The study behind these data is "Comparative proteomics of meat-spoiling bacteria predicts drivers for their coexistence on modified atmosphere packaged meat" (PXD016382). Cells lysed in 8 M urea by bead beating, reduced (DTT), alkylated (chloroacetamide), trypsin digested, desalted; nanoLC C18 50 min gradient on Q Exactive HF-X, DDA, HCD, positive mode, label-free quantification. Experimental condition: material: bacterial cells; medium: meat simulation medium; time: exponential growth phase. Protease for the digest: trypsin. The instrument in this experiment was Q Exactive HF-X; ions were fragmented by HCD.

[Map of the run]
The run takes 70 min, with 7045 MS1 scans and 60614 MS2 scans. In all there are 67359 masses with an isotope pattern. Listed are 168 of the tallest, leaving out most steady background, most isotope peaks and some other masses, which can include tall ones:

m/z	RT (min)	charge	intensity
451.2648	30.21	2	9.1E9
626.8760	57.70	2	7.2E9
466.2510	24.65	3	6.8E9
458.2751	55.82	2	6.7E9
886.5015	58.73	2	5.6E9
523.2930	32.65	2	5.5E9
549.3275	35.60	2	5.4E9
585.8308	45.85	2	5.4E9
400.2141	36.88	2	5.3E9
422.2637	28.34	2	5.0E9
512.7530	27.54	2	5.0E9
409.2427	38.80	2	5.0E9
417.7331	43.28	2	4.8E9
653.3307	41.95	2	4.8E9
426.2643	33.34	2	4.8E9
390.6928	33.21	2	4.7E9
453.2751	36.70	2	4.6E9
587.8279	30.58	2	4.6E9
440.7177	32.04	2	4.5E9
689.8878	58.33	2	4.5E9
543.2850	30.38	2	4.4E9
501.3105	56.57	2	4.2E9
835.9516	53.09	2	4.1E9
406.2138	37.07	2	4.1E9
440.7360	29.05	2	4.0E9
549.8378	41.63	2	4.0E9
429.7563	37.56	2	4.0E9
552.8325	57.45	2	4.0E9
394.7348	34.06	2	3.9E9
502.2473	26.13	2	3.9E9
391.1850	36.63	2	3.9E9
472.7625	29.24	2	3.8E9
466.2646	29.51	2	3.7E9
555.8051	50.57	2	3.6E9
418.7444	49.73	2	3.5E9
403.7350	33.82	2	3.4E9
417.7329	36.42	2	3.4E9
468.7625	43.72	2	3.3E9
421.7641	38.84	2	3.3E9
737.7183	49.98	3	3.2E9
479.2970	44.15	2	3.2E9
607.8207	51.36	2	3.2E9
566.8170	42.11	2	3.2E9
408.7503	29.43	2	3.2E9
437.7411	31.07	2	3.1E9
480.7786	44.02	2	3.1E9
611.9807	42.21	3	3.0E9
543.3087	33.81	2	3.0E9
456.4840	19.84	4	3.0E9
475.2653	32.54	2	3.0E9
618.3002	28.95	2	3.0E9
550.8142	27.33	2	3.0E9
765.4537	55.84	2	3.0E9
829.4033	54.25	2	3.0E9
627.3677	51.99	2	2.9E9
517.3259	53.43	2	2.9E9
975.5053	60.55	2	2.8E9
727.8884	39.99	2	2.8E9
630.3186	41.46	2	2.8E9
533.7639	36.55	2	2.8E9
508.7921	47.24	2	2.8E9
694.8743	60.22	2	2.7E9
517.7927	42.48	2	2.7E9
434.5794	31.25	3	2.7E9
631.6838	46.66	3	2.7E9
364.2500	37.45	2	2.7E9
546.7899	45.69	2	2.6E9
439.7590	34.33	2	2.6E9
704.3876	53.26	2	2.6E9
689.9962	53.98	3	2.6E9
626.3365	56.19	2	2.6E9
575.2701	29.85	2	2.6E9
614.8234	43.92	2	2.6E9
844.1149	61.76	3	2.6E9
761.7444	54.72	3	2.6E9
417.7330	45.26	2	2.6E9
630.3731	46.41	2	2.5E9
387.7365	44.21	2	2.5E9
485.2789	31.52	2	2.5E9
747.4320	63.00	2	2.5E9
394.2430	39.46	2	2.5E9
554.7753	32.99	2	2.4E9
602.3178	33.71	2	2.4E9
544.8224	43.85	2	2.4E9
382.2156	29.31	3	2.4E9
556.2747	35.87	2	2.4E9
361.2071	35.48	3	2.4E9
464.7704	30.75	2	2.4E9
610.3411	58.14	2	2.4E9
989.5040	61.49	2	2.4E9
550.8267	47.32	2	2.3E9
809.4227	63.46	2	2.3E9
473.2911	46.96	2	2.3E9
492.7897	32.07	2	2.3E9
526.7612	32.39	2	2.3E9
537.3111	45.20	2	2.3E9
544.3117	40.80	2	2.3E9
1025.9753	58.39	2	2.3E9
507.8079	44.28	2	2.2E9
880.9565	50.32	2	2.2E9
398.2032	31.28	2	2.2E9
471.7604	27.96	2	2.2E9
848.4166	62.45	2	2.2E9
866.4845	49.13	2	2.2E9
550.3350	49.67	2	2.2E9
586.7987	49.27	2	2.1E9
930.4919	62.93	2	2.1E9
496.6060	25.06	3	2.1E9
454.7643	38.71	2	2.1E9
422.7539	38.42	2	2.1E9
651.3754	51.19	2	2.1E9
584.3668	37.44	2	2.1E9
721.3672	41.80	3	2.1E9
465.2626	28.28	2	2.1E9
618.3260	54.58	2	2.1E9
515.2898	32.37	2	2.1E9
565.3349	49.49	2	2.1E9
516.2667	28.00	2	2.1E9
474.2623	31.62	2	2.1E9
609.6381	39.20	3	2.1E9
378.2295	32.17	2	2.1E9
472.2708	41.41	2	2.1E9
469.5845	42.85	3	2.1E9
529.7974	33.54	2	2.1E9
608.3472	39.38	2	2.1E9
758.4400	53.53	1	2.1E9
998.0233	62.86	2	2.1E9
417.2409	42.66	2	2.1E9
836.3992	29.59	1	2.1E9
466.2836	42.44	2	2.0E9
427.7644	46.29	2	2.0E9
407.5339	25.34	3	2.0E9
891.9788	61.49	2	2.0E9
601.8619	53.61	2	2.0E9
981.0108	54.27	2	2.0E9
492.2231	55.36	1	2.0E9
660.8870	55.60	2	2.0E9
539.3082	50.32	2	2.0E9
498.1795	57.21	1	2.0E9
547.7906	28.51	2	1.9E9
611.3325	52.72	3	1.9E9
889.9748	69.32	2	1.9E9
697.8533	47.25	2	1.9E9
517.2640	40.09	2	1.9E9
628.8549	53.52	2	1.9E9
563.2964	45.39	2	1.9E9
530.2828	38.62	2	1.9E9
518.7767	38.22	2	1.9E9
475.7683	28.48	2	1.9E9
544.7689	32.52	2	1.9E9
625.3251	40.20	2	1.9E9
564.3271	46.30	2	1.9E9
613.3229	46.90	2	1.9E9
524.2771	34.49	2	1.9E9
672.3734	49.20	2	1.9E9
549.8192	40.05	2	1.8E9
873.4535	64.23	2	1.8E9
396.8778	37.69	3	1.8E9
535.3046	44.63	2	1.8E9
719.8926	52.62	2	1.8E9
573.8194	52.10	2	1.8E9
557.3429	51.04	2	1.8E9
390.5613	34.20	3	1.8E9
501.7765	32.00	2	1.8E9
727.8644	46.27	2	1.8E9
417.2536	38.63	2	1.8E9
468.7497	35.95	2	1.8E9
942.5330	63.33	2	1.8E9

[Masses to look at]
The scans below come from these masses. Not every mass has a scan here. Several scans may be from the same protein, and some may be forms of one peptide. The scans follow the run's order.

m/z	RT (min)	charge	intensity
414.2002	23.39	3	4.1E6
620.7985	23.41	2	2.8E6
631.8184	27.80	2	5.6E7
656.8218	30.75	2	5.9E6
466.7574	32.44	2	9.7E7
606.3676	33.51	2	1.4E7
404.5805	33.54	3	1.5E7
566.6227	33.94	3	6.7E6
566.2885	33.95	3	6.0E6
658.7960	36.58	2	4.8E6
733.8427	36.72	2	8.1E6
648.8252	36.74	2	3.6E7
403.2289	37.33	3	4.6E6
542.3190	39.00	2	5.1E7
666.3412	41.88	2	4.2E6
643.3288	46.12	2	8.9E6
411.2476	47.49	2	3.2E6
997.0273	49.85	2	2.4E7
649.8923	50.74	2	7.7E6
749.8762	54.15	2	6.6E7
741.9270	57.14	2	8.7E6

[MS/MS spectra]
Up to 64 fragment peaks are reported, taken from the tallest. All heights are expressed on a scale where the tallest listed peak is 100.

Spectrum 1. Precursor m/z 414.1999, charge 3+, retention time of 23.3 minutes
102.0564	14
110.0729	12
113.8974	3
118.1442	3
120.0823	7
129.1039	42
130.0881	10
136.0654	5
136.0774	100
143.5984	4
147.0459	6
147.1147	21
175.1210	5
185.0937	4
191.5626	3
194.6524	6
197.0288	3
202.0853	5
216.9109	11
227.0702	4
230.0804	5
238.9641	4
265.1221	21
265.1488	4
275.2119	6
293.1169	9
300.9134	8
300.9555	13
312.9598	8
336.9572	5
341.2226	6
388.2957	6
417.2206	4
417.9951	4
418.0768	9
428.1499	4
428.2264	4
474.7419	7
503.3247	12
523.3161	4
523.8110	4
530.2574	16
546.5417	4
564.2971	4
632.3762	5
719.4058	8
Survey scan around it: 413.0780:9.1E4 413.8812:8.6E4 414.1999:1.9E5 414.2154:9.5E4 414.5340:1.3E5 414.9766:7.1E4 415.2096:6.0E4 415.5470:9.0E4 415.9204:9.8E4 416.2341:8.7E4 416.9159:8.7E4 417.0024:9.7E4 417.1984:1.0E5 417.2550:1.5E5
Interpretation: YEDNSEDLKK (prob. 99%)
Interpreted peaks: imm. E at 102.0564 | y1-18 at 129.1039 | y1-17 at 130.0881 | imm. Y at 136.0774 | y1 at 147.1147 | y3(2+) at 194.6524 | NS internal at 202.0853 | DN internal at 230.0804 | a2 at 265.1221 | y2 at 275.2119 | b2 at 293.1169 | y3 at 388.2957 | y8(2+) at 474.7419 | y4 at 503.3247 | y9-18(2+) at 530.2574 | y5 at 632.3762 | y6 at 719.4058

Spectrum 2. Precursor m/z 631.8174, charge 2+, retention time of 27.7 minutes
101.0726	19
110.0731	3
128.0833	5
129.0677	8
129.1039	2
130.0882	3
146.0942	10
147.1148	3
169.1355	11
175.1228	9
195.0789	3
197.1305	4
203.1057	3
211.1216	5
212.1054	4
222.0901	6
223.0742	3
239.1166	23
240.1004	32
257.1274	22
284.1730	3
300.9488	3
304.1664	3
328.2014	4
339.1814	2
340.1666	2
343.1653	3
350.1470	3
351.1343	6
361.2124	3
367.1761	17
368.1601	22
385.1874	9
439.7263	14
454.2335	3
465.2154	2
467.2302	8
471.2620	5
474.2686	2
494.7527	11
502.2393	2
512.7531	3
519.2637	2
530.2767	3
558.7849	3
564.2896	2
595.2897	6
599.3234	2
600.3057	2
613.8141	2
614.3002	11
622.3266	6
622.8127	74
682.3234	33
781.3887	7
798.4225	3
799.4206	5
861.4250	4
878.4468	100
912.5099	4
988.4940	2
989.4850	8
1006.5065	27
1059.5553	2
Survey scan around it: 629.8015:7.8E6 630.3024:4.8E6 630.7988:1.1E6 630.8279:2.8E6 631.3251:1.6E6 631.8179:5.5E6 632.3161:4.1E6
Interpretation: QQQPVSQYER (prob. 99%)
Interpreted peaks: a1 at 101.0726 | PV-28 internal at 169.1355 | y1 at 175.1228 | PV internal at 197.1305 | b2-18 at 239.1166 | b2-17 at 240.1004 | b2 at 257.1274 | y2 at 304.1664 | b3-18 at 367.1761 | b3-17 at 368.1601 | b3 at 385.1874 | y7(2+) at 439.7263 | b4-17 at 465.2154 | y3 at 467.2302 | y8-18(2+) at 494.7527 | y9-18(2+) at 558.7849 | b5-17 at 564.2896 | y4 at 595.2897 | precursor-18(2+) at 622.8127 | y5 at 682.3234 | y6 at 781.3887 | y7-17 at 861.4250 | y7 at 878.4468 | y8-18 at 988.4940 | y8-17 at 989.4850 | y8 at 1006.5065

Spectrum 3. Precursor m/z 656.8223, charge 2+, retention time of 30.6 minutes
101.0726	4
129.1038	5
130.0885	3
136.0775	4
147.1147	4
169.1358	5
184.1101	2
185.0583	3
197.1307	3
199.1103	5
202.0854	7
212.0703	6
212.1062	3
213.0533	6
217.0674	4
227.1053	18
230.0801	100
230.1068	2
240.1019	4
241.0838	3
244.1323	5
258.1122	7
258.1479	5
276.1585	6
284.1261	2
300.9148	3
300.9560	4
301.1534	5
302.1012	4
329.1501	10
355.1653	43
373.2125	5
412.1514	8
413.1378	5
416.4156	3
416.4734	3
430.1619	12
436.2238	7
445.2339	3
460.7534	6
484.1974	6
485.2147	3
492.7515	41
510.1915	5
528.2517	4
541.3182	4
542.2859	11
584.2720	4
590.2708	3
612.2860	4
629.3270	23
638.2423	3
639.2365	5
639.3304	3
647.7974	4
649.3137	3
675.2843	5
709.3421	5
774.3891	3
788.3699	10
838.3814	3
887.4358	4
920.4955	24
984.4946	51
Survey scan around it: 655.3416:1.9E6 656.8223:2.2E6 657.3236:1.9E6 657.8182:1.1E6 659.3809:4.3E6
Interpretation: DNVPVIM[+15.9949]HDEK (prob. 99%)
Interpreted peaks: y1-18 at 129.1038 | y1-17 at 130.0885 | y1 at 147.1147 | VP-28 internal at 169.1358 | VP internal at 197.1307 | a2 at 202.0854 | b2-18 at 212.0703 | b2-17 at 213.0533 | b2 at 230.0801 | y2-18 at 258.1479 | y2 at 276.1585 | a3 at 301.1534 | b3 at 329.1501 | y8-64(2+) at 460.7534 | y8(2+) at 492.7515 | y4 at 528.2517 | y9(2+) at 542.2859 | y5 at 675.2843 | PVIM[+15.9949]HD internal at 709.3421 | y6 at 788.3699 | y7 at 887.4358 | y8-64 at 920.4955 | y8 at 984.4946

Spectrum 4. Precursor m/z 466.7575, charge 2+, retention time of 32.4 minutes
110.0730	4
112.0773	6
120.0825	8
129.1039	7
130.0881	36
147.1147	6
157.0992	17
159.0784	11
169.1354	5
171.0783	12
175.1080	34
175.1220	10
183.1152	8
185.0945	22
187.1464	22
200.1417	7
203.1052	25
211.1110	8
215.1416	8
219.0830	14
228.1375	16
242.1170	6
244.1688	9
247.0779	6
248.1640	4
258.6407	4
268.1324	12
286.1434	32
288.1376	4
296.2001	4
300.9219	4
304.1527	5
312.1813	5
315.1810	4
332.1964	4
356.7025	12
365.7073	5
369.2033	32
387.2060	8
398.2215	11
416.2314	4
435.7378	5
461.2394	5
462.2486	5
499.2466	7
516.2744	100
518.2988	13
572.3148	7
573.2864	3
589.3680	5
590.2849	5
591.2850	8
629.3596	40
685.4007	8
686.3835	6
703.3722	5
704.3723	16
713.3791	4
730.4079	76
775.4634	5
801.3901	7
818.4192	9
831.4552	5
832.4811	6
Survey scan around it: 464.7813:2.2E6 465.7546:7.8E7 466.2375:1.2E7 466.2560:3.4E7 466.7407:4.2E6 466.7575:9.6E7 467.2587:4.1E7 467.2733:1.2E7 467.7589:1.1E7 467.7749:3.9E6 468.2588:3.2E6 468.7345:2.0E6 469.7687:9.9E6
Interpretation: TTTIFGHR (prob. 99%)
Interpreted peaks: imm. H at 110.0730 | imm. F at 120.0825 | a2 at 175.1080 | y1 at 175.1220 | b2-18 at 185.0945 | TI-28 internal at 187.1464 | b2 at 203.1052 | TI internal at 215.1416 | y4(2+) at 258.6407 | b3-18 at 286.1434 | b3 at 304.1527 | y2 at 312.1813 | y5(2+) at 315.1810 | y6-18(2+) at 356.7025 | y6(2+) at 365.7073 | y3 at 369.2033 | y7(2+) at 416.2314 | y4-17 at 499.2466 | y4 at 516.2744 | y5 at 629.3596 | y6-17 at 713.3791 | y6 at 730.4079 | y7 at 831.4552

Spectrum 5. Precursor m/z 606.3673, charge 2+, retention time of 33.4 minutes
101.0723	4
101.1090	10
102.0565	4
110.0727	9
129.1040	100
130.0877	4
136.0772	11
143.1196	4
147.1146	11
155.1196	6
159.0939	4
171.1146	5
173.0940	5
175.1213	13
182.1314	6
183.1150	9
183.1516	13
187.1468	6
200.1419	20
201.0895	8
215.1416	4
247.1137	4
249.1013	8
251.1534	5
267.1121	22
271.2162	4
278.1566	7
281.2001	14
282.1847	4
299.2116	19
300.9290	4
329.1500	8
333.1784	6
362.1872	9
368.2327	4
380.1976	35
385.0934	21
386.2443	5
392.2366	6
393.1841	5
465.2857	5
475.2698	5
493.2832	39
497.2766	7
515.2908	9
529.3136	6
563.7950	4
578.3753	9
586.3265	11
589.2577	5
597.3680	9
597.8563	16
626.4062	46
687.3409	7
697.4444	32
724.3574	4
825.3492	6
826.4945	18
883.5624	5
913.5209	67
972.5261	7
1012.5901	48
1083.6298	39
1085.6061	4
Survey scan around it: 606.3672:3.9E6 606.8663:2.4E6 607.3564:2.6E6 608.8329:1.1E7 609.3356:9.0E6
Interpretation: KAVSEAPILQR (prob. 99%)
Interpreted peaks: imm. Q at 101.0723 | a1 at 101.1090 | imm. E at 102.0565 | AV-28 internal at 143.1196 | AV internal at 171.1146 | EA-28 internal at 173.0940 | y1 at 175.1213 | b2-18 at 182.1314 | b2-17 at 183.1150 | b2 at 200.1419 | EA internal at 201.0895 | a3 at 271.2162 | b3-18 at 281.2001 | b3-17 at 282.1847 | b3 at 299.2116 | b4-18 at 368.2327 | b4 at 386.2443 | b5-18 at 497.2766 | b5 at 515.2908 | b6 at 586.3265 | precursor-17(2+) at 597.8563 | y5 at 626.4062 | y6 at 697.4444 | y7 at 826.4945 | y8 at 913.5209 | y9 at 1012.5901 | y10 at 1083.6298

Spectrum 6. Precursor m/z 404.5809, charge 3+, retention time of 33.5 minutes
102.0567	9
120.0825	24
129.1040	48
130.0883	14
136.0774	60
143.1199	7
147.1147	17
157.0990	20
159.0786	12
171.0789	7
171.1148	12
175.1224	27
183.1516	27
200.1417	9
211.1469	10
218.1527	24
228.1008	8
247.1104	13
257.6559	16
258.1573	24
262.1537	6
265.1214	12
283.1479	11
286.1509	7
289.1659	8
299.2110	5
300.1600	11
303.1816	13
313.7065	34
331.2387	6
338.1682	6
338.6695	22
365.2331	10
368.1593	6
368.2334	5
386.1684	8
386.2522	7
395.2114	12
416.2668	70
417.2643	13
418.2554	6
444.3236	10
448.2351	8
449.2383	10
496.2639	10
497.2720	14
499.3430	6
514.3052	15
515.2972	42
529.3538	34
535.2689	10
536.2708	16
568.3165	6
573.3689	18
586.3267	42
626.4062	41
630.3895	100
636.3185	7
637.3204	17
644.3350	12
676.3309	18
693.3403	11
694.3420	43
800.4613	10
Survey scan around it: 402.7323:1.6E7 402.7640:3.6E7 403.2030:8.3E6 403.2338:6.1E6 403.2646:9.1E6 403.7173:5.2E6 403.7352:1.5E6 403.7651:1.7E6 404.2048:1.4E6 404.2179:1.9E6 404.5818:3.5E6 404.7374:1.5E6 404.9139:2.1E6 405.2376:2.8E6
Same neutral mass as scan 5, in a different charge state and at about the same time. Recurring here: scan 5's b2, b3, b6, y1 and y5.
Interpretation: KAVSEAPILQR (prob. 99%)
Interpreted peaks: imm. E at 102.0567 | y1 at 175.1224 | b2 at 200.1417 | y2-17 at 286.1509 | b3 at 299.2110 | y2 at 303.1816 | y5(2+) at 313.7065 | b4-18 at 368.2334 | y3 at 416.2668 | y4 at 529.3538 | b6-18 at 568.3165 | b6 at 586.3267 | y5 at 626.4062
Probably co-isolated: LGTSWSR [z=2] - b2 at 171.1148 | y2 at 262.1537 | y3 at 448.2351 | y4 at 535.2689 | y5 at 636.3185 | y6 at 693.3403

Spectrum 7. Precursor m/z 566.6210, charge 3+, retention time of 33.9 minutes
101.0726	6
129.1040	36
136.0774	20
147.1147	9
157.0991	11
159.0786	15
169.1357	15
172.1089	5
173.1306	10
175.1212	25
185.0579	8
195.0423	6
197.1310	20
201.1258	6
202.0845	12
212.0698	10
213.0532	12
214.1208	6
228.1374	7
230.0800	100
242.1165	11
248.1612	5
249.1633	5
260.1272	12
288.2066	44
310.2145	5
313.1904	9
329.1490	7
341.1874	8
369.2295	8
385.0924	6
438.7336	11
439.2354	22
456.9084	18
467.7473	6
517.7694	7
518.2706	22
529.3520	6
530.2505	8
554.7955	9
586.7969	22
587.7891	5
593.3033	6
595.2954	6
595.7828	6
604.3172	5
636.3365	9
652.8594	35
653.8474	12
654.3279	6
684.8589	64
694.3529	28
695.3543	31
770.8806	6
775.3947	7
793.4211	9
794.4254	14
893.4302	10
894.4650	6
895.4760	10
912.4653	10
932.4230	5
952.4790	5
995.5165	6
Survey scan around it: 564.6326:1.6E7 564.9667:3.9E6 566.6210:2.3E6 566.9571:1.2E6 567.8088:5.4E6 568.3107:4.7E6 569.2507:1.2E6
Interpretation: DNVPVIM[+15.9949]HDEKLDR selected as M+1 (prob. 90%)
Interpreted peaks: y1 at 175.1212 | a2 at 202.0845 | b2-18 at 212.0698 | b2-17 at 213.0532 | b2 at 230.0800 | PVI internal at 310.2145 | b3 at 329.1490 | y11(3+) at 456.9084 | y8(2+) at 530.2505 | y9-64(2+) at 554.7955 | y9(2+) at 586.7969 | y10(2+) at 636.3365 | y11-64(2+) at 652.8594 | y11(2+) at 684.8589 | b12-18(2+) at 695.3543 | y7 at 912.4653

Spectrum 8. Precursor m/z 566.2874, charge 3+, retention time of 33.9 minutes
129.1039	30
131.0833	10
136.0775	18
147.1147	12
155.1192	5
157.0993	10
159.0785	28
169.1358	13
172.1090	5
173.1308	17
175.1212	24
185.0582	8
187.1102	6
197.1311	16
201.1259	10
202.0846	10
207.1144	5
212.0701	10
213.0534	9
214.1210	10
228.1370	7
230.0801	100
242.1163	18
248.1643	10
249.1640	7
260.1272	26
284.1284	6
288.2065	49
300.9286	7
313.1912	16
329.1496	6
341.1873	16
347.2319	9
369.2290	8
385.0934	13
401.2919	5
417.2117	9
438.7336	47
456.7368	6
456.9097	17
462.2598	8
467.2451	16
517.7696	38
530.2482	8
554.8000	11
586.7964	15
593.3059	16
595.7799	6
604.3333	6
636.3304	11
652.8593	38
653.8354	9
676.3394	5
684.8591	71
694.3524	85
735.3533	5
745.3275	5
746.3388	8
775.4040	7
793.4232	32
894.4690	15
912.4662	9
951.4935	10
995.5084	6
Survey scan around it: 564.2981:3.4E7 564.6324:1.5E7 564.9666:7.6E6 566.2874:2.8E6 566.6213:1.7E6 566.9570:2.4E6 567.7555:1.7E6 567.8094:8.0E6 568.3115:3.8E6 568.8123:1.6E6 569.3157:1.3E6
Compared with scan 3, the neutral mass is about 384.21 Da heavier. The peaks in common include scan 3's b2 and b3. Moved by the same mass, divided by the ion's charge: scan 3's y4 to 912.4662 (y7 here), y8(2+) to 684.8591 (y11(2+) here).
Interpretation: DNVPVIM[+15.9949]HDEKLDR (prob. 98%)
Interpreted peaks: y1 at 175.1212 | a2 at 202.0846 | b2-18 at 212.0701 | b2-17 at 213.0534 | b2 at 230.0801 | b3 at 329.1496 | y7(2+) at 456.7368 | y11(3+) at 456.9097 | y9-64(2+) at 554.8000 | y9(2+) at 586.7964 | y10-64(2+) at 604.3333 | y10(2+) at 636.3304 | y11-64(2+) at 652.8593 | y11-17(2+) at 676.3394 | y11(2+) at 684.8591 | y6 at 775.4040 | y7 at 912.4662 | y8-64 at 995.5084

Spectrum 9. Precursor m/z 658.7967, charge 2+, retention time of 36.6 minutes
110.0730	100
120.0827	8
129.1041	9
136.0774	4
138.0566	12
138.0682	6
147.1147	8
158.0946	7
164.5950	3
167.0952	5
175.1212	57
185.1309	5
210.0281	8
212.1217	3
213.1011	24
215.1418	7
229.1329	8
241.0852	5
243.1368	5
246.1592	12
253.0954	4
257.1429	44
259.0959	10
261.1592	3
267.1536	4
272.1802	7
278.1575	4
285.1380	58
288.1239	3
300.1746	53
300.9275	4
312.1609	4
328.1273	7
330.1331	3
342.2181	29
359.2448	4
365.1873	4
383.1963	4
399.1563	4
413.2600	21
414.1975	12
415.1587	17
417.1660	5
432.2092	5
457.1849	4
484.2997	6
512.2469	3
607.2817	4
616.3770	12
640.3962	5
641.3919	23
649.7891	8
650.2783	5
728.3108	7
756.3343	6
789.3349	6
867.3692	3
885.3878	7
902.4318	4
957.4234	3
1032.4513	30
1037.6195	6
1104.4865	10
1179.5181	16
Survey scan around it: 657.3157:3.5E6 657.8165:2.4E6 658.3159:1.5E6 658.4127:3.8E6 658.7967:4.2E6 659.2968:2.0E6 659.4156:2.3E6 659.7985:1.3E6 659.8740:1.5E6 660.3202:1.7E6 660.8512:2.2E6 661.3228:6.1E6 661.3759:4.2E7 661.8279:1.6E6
Interpretation: HFFENNISDHG (prob. 99%)
Interpreted peaks: imm. H at 110.0730 | imm. F at 120.0827 | y2 at 213.1011 | DH internal at 253.0954 | a2 at 257.1429 | b2 at 285.1380 | y3 at 328.1273 | b3-18 at 414.1975 | y4 at 415.1587 | b3 at 432.2092 | precursor-18(2+) at 649.7891 | precursor-17(2+) at 650.2783 | y7 at 756.3343 | b6 at 789.3349 | y8-18 at 867.3692 | b7-17 at 885.3878 | b7 at 902.4318 | y9 at 1032.4513 | b9 at 1104.4865 | y10 at 1179.5181

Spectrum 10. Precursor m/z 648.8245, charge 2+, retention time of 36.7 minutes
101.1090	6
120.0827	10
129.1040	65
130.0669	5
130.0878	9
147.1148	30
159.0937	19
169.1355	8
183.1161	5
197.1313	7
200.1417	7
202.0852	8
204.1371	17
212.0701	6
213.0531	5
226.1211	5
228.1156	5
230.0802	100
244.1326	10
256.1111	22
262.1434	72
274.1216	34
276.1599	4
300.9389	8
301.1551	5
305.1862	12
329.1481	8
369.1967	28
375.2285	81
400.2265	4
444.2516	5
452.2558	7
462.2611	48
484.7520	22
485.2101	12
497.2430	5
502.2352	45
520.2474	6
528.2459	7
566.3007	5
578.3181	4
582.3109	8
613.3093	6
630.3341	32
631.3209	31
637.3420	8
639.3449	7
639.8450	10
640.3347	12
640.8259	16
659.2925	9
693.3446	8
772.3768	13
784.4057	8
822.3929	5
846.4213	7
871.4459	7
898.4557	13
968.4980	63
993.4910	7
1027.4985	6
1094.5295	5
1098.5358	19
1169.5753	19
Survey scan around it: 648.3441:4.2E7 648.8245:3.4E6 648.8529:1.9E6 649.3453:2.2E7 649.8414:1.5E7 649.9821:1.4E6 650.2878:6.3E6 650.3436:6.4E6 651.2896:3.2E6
Against scan 3, the neutral mass is about 16.00 Da lighter. Shared peaks include that scan's b2, b3, y1, y2 and y4. Shifted by that mass, divided by the ion's charge: scan 3's y5 to 659.2925, y6 to 772.3768, y7 to 871.4459, y8 to 968.4980, y8(2+) to 484.7520.
Interpretation: DNVPVIMHDEK (prob. 99%)
Interpreted peaks: imm. K at 101.1090 | y1-18 at 129.1040 | y1-17 at 130.0878 | y1 at 147.1148 | a2 at 202.0852 | b2-18 at 212.0701 | b2-17 at 213.0531 | b2 at 230.0802 | y2 at 276.1599 | a3 at 301.1551 | b3 at 329.1481 | y8(2+) at 484.7520 | b9-18(2+) at 502.2352 | y4 at 528.2459 | PVIMH internal at 578.3181 | y10-18(2+) at 582.3109 | y5 at 659.2925 | PVIMHD internal at 693.3446 | y6 at 772.3768 | y7 at 871.4459 | y8 at 968.4980

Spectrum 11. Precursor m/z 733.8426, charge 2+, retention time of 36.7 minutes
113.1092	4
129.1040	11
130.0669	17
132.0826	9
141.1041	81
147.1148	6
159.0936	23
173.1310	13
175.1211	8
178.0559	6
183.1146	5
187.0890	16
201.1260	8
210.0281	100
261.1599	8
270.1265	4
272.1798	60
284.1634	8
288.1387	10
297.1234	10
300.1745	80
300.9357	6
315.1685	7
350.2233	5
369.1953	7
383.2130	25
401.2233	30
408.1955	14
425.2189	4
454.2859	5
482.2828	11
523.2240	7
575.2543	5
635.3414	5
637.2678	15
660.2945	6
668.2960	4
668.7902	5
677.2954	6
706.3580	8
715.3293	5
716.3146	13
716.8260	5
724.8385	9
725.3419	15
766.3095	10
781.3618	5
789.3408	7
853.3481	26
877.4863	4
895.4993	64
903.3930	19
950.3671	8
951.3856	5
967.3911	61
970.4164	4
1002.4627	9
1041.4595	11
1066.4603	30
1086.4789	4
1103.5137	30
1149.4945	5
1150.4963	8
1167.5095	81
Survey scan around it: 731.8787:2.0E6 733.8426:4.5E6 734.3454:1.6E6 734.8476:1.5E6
Interpretation: IWTVNSENDM[+15.9949]NK (prob. 99%)
Interpreted peaks: y1-18 at 129.1040 | y1 at 147.1148 | imm. W at 159.0936 | TV-28 internal at 173.1310 | TV-18 internal at 183.1146 | TV internal at 201.1260 | y2 at 261.1599 | WT-18 internal at 270.1265 | a2 at 272.1798 | WT internal at 288.1387 | b2 at 300.1745 | TVN internal at 315.1685 | b3-18 at 383.2130 | b3 at 401.2233 | y3 at 408.1955 | b4-18 at 482.2828 | y4 at 523.2240 | y10-18(2+) at 575.2543 | y5 at 637.2678 | y11-18(2+) at 668.2960 | y11-17(2+) at 668.7902 | y11(2+) at 677.2954 | precursor-18(2+) at 724.8385 | precursor-18(2+) iso1 at 725.3419 | y6 at 766.3095 | y7 at 853.3481 | y8-64 at 903.3930 | y8-17 at 950.3671 | y8 at 967.3911 | y9-64 at 1002.4627 | y9 at 1066.4603 | y10-64 at 1103.5137 | y10-18 at 1149.4945 | y10 at 1167.5095

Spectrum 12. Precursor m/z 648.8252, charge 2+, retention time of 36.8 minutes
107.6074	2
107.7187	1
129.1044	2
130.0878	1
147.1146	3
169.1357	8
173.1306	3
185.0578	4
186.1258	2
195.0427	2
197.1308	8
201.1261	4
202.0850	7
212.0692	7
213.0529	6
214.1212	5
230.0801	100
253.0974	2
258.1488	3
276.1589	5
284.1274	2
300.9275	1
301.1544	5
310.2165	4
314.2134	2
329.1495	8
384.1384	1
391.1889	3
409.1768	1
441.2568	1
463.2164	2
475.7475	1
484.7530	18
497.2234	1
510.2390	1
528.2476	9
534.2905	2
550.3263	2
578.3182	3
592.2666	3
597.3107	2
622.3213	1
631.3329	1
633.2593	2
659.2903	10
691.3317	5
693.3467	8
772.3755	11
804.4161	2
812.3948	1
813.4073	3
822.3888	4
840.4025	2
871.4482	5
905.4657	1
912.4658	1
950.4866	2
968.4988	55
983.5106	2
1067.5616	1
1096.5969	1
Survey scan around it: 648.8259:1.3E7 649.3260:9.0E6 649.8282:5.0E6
The same precursor as scan 10 and at about the same time. Recurring here: scan 10's y1, y2, y4, y5, y6, y7, y8 and y8(2+).
Interpretation: DNVPVIMHDEK (prob. 99%)
Interpreted peaks: y1-18 at 129.1044 | y1-17 at 130.0878 | y1 at 147.1146 | VP-28 internal at 169.1357 | NV-28 internal at 186.1258 | VP internal at 197.1308 | a2 at 202.0850 | b2-18 at 212.0692 | b2-17 at 213.0529 | NV internal at 214.1212 | b2 at 230.0801 | HD internal at 253.0974 | y2-18 at 258.1488 | y2 at 276.1589 | a3 at 301.1544 | PVI internal at 310.2165 | b3 at 329.1495 | MHD internal at 384.1384 | y3 at 391.1889 | b4-17 at 409.1768 | PVIM internal at 441.2568 | y8-18(2+) at 475.7475 | y8(2+) at 484.7530 | IMHD internal at 497.2234 | y4-18 at 510.2390 | y4 at 528.2476 | y9(2+) at 534.2905 | PVIMH internal at 578.3182 | y5 at 659.2903 | PVIMHD internal at 693.3467 | y6 at 772.3755 | y7 at 871.4482 | y8-18 at 950.4866 | y8 at 968.4988 | y9 at 1067.5616

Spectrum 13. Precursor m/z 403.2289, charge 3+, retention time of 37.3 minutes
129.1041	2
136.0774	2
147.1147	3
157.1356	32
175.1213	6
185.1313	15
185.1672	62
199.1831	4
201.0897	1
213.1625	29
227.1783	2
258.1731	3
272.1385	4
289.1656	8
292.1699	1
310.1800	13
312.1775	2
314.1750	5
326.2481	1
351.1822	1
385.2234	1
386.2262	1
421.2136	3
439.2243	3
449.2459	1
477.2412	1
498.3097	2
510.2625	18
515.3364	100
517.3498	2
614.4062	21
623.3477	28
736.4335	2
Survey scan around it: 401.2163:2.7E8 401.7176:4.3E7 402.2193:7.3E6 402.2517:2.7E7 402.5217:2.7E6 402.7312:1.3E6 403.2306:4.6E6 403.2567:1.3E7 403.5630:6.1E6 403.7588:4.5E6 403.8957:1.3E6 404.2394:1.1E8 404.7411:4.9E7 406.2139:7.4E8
Interpretation: NVHLINDINR (prob. 90%)
Interpreted peaks: y1 at 175.1213 | y2-17 at 272.1385 | y2 at 289.1656 | b3 at 351.1822 | y3-17 at 385.2234

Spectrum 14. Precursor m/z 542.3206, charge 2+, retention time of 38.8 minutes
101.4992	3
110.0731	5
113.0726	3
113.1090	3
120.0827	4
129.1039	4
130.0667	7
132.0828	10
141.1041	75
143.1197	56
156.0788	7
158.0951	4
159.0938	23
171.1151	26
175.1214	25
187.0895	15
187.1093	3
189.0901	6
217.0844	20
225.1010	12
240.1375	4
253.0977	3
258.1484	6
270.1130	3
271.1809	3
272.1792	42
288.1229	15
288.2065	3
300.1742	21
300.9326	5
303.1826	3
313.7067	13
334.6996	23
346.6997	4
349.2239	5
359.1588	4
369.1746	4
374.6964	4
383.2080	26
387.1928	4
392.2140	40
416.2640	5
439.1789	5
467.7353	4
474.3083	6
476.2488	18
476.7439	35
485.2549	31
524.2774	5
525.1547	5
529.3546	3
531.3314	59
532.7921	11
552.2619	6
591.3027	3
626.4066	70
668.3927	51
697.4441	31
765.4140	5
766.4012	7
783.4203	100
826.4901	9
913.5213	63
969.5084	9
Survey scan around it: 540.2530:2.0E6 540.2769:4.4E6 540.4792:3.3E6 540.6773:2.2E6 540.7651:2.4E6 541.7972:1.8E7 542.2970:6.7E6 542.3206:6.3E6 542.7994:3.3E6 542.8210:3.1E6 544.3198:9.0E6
Relative to scan 5, this peptide measures about 128.09 Da lighter. The peaks in common include scan 5's y1, y5, y6, y7 and y8. Moved by the same mass: that scan's b3 to 171.1151 (b2 here), b4 to 258.1484 (b3 here), b5 to 387.1928 (b4 here).
Interpretation: AVSEAPILQR (prob. 99%)
Interpreted peaks: a2 at 143.1197 | y1-17 at 158.0951 | b2 at 171.1151 | y1 at 175.1214 | b3-18 at 240.1375 | b3 at 258.1484 | SEA-18 internal at 270.1130 | SEA internal at 288.1229 | y2 at 303.1826 | y5(2+) at 313.7067 | y6(2+) at 349.2239 | b4 at 387.1928 | y3 at 416.2640 | y4 at 529.3546 | y5 at 626.4066 | y6 at 697.4441 | y7 at 826.4901 | y8 at 913.5213

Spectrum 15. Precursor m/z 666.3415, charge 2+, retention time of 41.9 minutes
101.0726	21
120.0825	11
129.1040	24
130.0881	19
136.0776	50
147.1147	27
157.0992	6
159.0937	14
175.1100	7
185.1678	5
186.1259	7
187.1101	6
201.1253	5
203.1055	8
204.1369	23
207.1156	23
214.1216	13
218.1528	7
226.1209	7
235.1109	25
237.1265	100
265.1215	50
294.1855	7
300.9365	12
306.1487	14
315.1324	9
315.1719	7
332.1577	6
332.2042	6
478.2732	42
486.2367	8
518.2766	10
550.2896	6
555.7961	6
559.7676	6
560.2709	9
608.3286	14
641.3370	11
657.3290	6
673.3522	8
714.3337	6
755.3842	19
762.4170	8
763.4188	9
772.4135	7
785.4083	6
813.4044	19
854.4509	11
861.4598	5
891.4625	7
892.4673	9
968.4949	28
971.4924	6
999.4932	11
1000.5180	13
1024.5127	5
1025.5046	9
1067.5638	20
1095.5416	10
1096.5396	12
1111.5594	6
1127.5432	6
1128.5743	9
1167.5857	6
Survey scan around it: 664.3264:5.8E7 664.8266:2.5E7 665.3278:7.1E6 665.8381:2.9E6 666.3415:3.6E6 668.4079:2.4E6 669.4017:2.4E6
Interpretation: TYVNVNYPYAK (prob. 99%)
Interpreted peaks: y1-18 at 129.1040 | y1-17 at 130.0881 | imm. Y at 136.0776 | y1 at 147.1147 | VN-28 internal at 186.1259 | y2-17 at 201.1253 | YA-28 internal at 207.1156 | VN internal at 214.1216 | y2 at 218.1528 | YA internal at 235.1109 | a2 at 237.1265 | b2 at 265.1215 | y4 at 478.2732 | y5 at 641.3370 | y6 at 755.3842 | y7 at 854.4509 | y8 at 968.4949 | y9 at 1067.5638
Probably co-isolated: DVRDPMVWQGK [z=2] - y2 at 204.1369 | b4 at 486.2367 | y4 at 518.2766 | b6 at 714.3337 | b7 at 813.4044 | b9 at 1127.5432

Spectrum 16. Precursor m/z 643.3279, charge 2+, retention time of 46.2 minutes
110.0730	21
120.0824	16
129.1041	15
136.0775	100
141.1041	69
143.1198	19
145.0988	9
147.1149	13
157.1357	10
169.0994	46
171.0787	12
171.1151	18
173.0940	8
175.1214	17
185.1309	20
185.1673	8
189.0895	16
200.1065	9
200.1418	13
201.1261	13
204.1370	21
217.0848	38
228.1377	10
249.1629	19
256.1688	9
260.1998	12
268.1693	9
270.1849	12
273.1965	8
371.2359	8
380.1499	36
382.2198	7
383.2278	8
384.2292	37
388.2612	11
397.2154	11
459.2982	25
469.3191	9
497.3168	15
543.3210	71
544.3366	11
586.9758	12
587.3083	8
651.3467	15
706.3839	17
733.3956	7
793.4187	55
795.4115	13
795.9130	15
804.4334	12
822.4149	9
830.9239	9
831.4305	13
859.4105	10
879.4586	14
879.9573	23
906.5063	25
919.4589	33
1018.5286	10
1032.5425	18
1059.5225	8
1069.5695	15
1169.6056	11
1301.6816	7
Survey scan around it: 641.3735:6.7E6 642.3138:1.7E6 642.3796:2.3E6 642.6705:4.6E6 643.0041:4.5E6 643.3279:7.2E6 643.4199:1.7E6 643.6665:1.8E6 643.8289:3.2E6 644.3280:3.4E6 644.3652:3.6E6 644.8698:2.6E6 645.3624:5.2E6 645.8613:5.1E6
Interpretation: TDYLSYPGIEK (prob. 95%)
Interpreted peaks: y1-18 at 129.1041 | imm. Y at 136.0775 | y1 at 147.1149 | a2 at 189.0895 | b2 at 217.0848 | PGI internal at 268.1693 | y3-18 at 371.2359 | b3 at 380.1499 | y7(2+) at 397.2154 | y5 at 543.3210 | y6 at 706.3839 | y7 at 793.4187 | y8 at 906.5063 | y9 at 1069.5695
Probably co-isolated: GIVLNEPSVVAVDDKTDR [z=3] - b2 at 171.1151 | y1 at 175.1214 | b3 at 270.1849 | b5 at 497.3168 | y8 at 919.4589 | y9 at 1018.5286 | y12 at 1301.6816

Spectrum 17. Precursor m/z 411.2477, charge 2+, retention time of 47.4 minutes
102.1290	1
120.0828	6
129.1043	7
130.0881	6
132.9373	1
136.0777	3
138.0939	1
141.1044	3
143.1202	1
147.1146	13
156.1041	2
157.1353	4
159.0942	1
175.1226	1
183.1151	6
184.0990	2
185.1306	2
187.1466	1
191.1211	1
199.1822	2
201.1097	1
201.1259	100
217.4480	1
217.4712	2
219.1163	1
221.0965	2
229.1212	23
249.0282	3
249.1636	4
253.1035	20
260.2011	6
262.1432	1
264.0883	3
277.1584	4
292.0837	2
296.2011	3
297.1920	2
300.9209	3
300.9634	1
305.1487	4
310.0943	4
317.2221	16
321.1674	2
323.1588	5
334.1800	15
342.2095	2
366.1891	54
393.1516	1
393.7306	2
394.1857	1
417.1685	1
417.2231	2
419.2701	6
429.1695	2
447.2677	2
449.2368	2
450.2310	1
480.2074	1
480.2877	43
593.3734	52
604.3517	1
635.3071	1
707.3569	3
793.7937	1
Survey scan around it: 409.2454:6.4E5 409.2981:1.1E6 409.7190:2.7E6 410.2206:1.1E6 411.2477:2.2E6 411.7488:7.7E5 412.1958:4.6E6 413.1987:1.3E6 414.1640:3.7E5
Interpretation: DLIYGIK (prob. 95%)
Interpreted peaks: y1-18 at 129.1043 | y1-17 at 130.0881 | imm. Y at 136.0777 | y1 at 147.1146 | a2 at 201.1259 | YG internal at 221.0965 | b2 at 229.1212 | IY-28 internal at 249.1636 | y2 at 260.2011 | IY internal at 277.1584 | y5(2+) at 297.1920 | y3 at 317.2221 | IYG internal at 334.1800 | b3 at 342.2095 | LIYG internal at 447.2677 | y4 at 480.2877 | y5 at 593.3734

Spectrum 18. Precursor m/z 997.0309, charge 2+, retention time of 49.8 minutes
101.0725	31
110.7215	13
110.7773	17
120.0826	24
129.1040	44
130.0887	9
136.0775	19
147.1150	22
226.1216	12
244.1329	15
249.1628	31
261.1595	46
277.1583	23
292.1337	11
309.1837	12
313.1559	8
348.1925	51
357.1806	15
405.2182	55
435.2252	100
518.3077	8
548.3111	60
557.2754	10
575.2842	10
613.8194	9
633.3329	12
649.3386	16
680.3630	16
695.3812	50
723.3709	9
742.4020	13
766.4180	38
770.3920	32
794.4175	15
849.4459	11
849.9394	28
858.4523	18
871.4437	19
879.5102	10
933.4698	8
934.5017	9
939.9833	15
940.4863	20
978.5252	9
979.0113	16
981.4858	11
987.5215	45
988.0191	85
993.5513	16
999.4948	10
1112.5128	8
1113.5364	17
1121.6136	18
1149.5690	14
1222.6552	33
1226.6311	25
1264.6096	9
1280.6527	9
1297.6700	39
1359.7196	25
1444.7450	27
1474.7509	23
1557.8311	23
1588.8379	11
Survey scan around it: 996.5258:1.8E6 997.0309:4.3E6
Interpretation: LYQLDHTQNLAFLSSNK selected as M+1 (prob. 99%)
Interpreted peaks: imm. Q at 101.0725 | imm. F at 120.0826 | y1-18 at 129.1040 | y1-17 at 130.0887 | imm. Y at 136.0775 | y1 at 147.1150 | y2-17 at 244.1329 | a2 at 249.1628 | y2 at 261.1595 | b2 at 277.1583 | YQ internal at 292.1337 | y3 at 348.1925 | QLD internal at 357.1806 | b3 at 405.2182 | y4 at 435.2252 | b4 at 518.3077 | y5 at 548.3111 | b9(2+) at 557.2754 | b10(2+) at 613.8194 | b5 at 633.3329 | b11(2+) at 649.3386 | y12(2+) at 680.3630 | y6 at 695.3812 | a6 at 742.4020 | y7 at 766.4180 | b6 at 770.3920 | y14(2+) at 794.4175 | y15-18(2+) at 849.4459 | y15-17(2+) at 849.9394 | y15(2+) at 858.4523 | b7 at 871.4437 | y8 at 879.5102 | y16(2+) at 939.9833 | y16(2+) iso1 at 940.4863 | b8-18 at 981.4858 | precursor-18(2+) at 987.5215 | precursor-17(2+) at 988.0191 | y9 at 993.5513 | b8 at 999.4948 | b9 at 1113.5364 | y10 at 1121.6136 | y11 at 1222.6552 | b10 at 1226.6311 | b11-17 at 1280.6527 | b11 at 1297.6700 | y12 at 1359.7196 | b12 at 1444.7450 | y13 at 1474.7509 | b13 at 1557.8311

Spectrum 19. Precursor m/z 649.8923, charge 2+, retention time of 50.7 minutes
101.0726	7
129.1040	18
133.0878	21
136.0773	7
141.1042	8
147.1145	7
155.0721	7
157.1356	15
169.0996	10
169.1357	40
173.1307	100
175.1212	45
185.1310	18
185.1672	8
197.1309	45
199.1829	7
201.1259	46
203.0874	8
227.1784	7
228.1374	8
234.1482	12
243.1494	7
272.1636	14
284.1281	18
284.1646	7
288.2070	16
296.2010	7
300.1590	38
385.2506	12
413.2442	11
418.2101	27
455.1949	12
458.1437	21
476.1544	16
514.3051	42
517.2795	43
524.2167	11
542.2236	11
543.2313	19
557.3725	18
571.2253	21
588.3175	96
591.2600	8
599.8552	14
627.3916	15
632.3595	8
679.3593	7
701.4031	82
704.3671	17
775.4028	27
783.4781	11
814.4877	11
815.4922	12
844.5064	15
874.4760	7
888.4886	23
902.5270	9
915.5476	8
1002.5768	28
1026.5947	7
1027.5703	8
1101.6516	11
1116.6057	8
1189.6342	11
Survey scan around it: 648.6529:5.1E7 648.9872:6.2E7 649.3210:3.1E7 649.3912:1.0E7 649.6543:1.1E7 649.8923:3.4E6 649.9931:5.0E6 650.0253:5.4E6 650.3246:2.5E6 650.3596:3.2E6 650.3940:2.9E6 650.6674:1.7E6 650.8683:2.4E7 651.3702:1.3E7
Interpretation: VPVSAGVMPIISK selected as M+1 (prob. 99%)
Interpreted peaks: y1-18 at 129.1040 | y1 at 147.1145 | a2 at 169.1357 | b2 at 197.1309 | y2 at 234.1482 | b3 at 296.2010 | y5 at 557.3725 | y12(2+) at 599.8552 | y8 at 844.5064 | y9 at 915.5476 | y10 at 1002.5768 | y11 at 1101.6516

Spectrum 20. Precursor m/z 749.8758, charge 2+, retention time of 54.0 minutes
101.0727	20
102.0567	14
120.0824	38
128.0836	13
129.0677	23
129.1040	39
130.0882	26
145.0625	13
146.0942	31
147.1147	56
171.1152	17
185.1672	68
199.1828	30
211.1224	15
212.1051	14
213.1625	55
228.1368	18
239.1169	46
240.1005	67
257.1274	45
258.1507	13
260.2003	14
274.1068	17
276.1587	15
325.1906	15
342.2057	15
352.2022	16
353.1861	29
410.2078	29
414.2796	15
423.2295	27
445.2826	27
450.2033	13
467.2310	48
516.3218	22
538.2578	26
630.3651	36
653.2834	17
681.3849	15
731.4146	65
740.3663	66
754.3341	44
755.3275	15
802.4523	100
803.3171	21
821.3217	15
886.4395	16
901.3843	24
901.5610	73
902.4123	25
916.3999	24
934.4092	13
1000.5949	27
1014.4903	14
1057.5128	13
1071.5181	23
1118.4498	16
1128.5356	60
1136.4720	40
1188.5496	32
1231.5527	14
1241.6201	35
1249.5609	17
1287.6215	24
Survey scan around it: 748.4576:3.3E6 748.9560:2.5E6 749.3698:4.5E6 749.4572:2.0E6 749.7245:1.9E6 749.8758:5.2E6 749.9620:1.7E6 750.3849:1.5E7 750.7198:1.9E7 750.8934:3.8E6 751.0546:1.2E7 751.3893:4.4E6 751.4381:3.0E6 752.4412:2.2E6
Interpretation: QQLGGLFTDDFEK selected as M+1 (prob. 99%)
Interpreted peaks: a1 at 101.0727 | imm. E at 102.0567 | imm. F at 120.0824 | y1-18 at 129.1040 | y1-17 at 130.0882 | y1 at 147.1147 | LG internal at 171.1152 | LGG internal at 228.1368 | b2-18 at 239.1169 | b2-17 at 240.1005 | b2 at 257.1274 | y2-18 at 258.1507 | y2 at 276.1587 | b3-18 at 352.2022 | b3-17 at 353.1861 | b4-17 at 410.2078 | y3 at 423.2295 | b5-17 at 467.2310 | y4 at 538.2578 | y5 at 653.2834 | precursor-18(2+) at 740.3663 | y6 at 754.3341 | y8 at 1014.4903 | b10-18 at 1057.5128 | y9 at 1071.5181 | y10 at 1128.5356 | y11 at 1241.6201

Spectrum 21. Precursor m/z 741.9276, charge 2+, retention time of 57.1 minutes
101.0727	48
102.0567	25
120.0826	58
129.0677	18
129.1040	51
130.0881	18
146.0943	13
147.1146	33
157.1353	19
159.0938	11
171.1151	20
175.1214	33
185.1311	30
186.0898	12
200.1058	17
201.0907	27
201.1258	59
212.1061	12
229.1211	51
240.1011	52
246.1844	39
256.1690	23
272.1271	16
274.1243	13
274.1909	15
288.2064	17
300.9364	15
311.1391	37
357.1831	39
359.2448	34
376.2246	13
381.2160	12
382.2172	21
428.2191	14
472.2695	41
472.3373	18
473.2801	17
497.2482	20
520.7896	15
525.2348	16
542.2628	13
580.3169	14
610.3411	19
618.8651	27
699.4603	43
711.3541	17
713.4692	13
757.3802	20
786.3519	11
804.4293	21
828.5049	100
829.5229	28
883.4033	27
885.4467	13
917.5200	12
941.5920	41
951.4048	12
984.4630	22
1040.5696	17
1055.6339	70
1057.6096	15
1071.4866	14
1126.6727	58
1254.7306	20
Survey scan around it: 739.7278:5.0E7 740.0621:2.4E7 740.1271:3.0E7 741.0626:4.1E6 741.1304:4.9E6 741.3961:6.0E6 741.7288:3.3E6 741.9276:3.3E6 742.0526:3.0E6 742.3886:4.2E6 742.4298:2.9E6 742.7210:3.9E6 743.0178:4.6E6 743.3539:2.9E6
Interpretation: VEQANIENILALR (prob. 99%)
Interpreted peaks: imm. Q at 101.0727 | imm. E at 102.0567 | y1 at 175.1214 | a2 at 201.1258 | b2 at 229.1211 | y2 at 288.2064 | b3 at 357.1831 | y3 at 359.2448 | b4 at 428.2191 | b5-17 at 525.2348 | b5 at 542.2628 | y11-18(2+) at 618.8651 | y6 at 699.4603 | y7 at 828.5049 | y8 at 941.5920 | y9 at 1055.6339 | y10 at 1126.6727 | y11 at 1254.7306

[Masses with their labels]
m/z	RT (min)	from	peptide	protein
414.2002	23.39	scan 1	YEDNSEDLKK	Methylenetetrahydrofolate reductase (A0A9Q3SWQ4)
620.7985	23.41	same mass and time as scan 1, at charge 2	YEDNSEDLKK	Methylenetetrahydrofolate reductase (A0A9Q3SWQ4)
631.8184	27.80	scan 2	QQQPVSQYER	Glycerophosphoryl diester phosphodiesterase (A0ABM9V5S4)
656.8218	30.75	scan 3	DNVPVIM[+15.9949]HDEK	Glycerophosphoryl diester phosphodiesterase (A0ABM9V5S4)
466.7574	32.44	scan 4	TTTIFGHR	Glycerophosphoryl diester phosphodiesterase (A0ABM9V5S4)
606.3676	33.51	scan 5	KAVSEAPILQR	Glycerophosphoryl diester phosphodiesterase (A0ABM9V5S4)
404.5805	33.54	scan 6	KAVSEAPILQR	Glycerophosphoryl diester phosphodiesterase (A0ABM9V5S4)
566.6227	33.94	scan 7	DNVPVIM[+15.9949]HDEKLDR selected as M+1	Glycerophosphoryl diester phosphodiesterase (A0ABM9V5S4)
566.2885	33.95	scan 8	DNVPVIM[+15.9949]HDEKLDR	Glycerophosphoryl diester phosphodiesterase (A0ABM9V5S4)
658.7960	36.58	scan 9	HFFENNISDHG	Methylenetetrahydrofolate reductase (A0A9Q3SWQ4)
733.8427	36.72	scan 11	IWTVNSENDM[+15.9949]NK	Glycerophosphoryl diester phosphodiesterase (A0ABM9V5S4)
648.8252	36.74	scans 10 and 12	DNVPVIMHDEK	Glycerophosphoryl diester phosphodiesterase (A0ABM9V5S4)
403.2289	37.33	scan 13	NVHLINDINR	Glycerophosphoryl diester phosphodiesterase (A0ABM9V5S4)
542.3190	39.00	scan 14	AVSEAPILQR	Glycerophosphoryl diester phosphodiesterase (A0ABM9V5S4)
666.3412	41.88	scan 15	TYVNVNYPYAK	Methylenetetrahydrofolate reductase (A0A9Q3SWQ4)
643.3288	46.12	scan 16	TDYLSYPGIEK	Glycerophosphoryl diester phosphodiesterase (A0ABM9V5S4)
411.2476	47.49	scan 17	DLIYGIK	Methylenetetrahydrofolate reductase (A0A9Q3SWQ4)
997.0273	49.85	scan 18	LYQLDHTQNLAFLSSNK selected as M+1	Glycerophosphoryl diester phosphodiesterase (A0ABM9V5S4)
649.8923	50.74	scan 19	VPVSAGVMPIISK selected as M+1	Methylenetetrahydrofolate reductase (A0A9Q3SWQ4)
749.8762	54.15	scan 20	QQLGGLFTDDFEK selected as M+1	Glycerophosphoryl diester phosphodiesterase (A0ABM9V5S4)
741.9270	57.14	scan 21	VEQANIENILALR	Methylenetetrahydrofolate reductase (A0A9Q3SWQ4)

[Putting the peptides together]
- Scans 1, 9, 15, 17, 19 and 21: 6 peptides of Methylenetetrahydrofolate reductase (KIJ12_08460, A0A9Q3SWQ4). These scans cover residues 100-112, 119-136, 201-213, 238-247 and 294-304 of its 304 residues.
- Scans 2, 3, 4, 5, 6, 7, 8, 10, 11, 12, 13, 14, 16, 18 and 20: 11 peptides of Glycerophosphoryl diester phosphodiesterase (C122C_0019, A0ABM9V5S4). These scans cover residues 2-9, 42-55, 73-92, 116-126, 154-170, 191-213 and 217-229 of its 238 residues.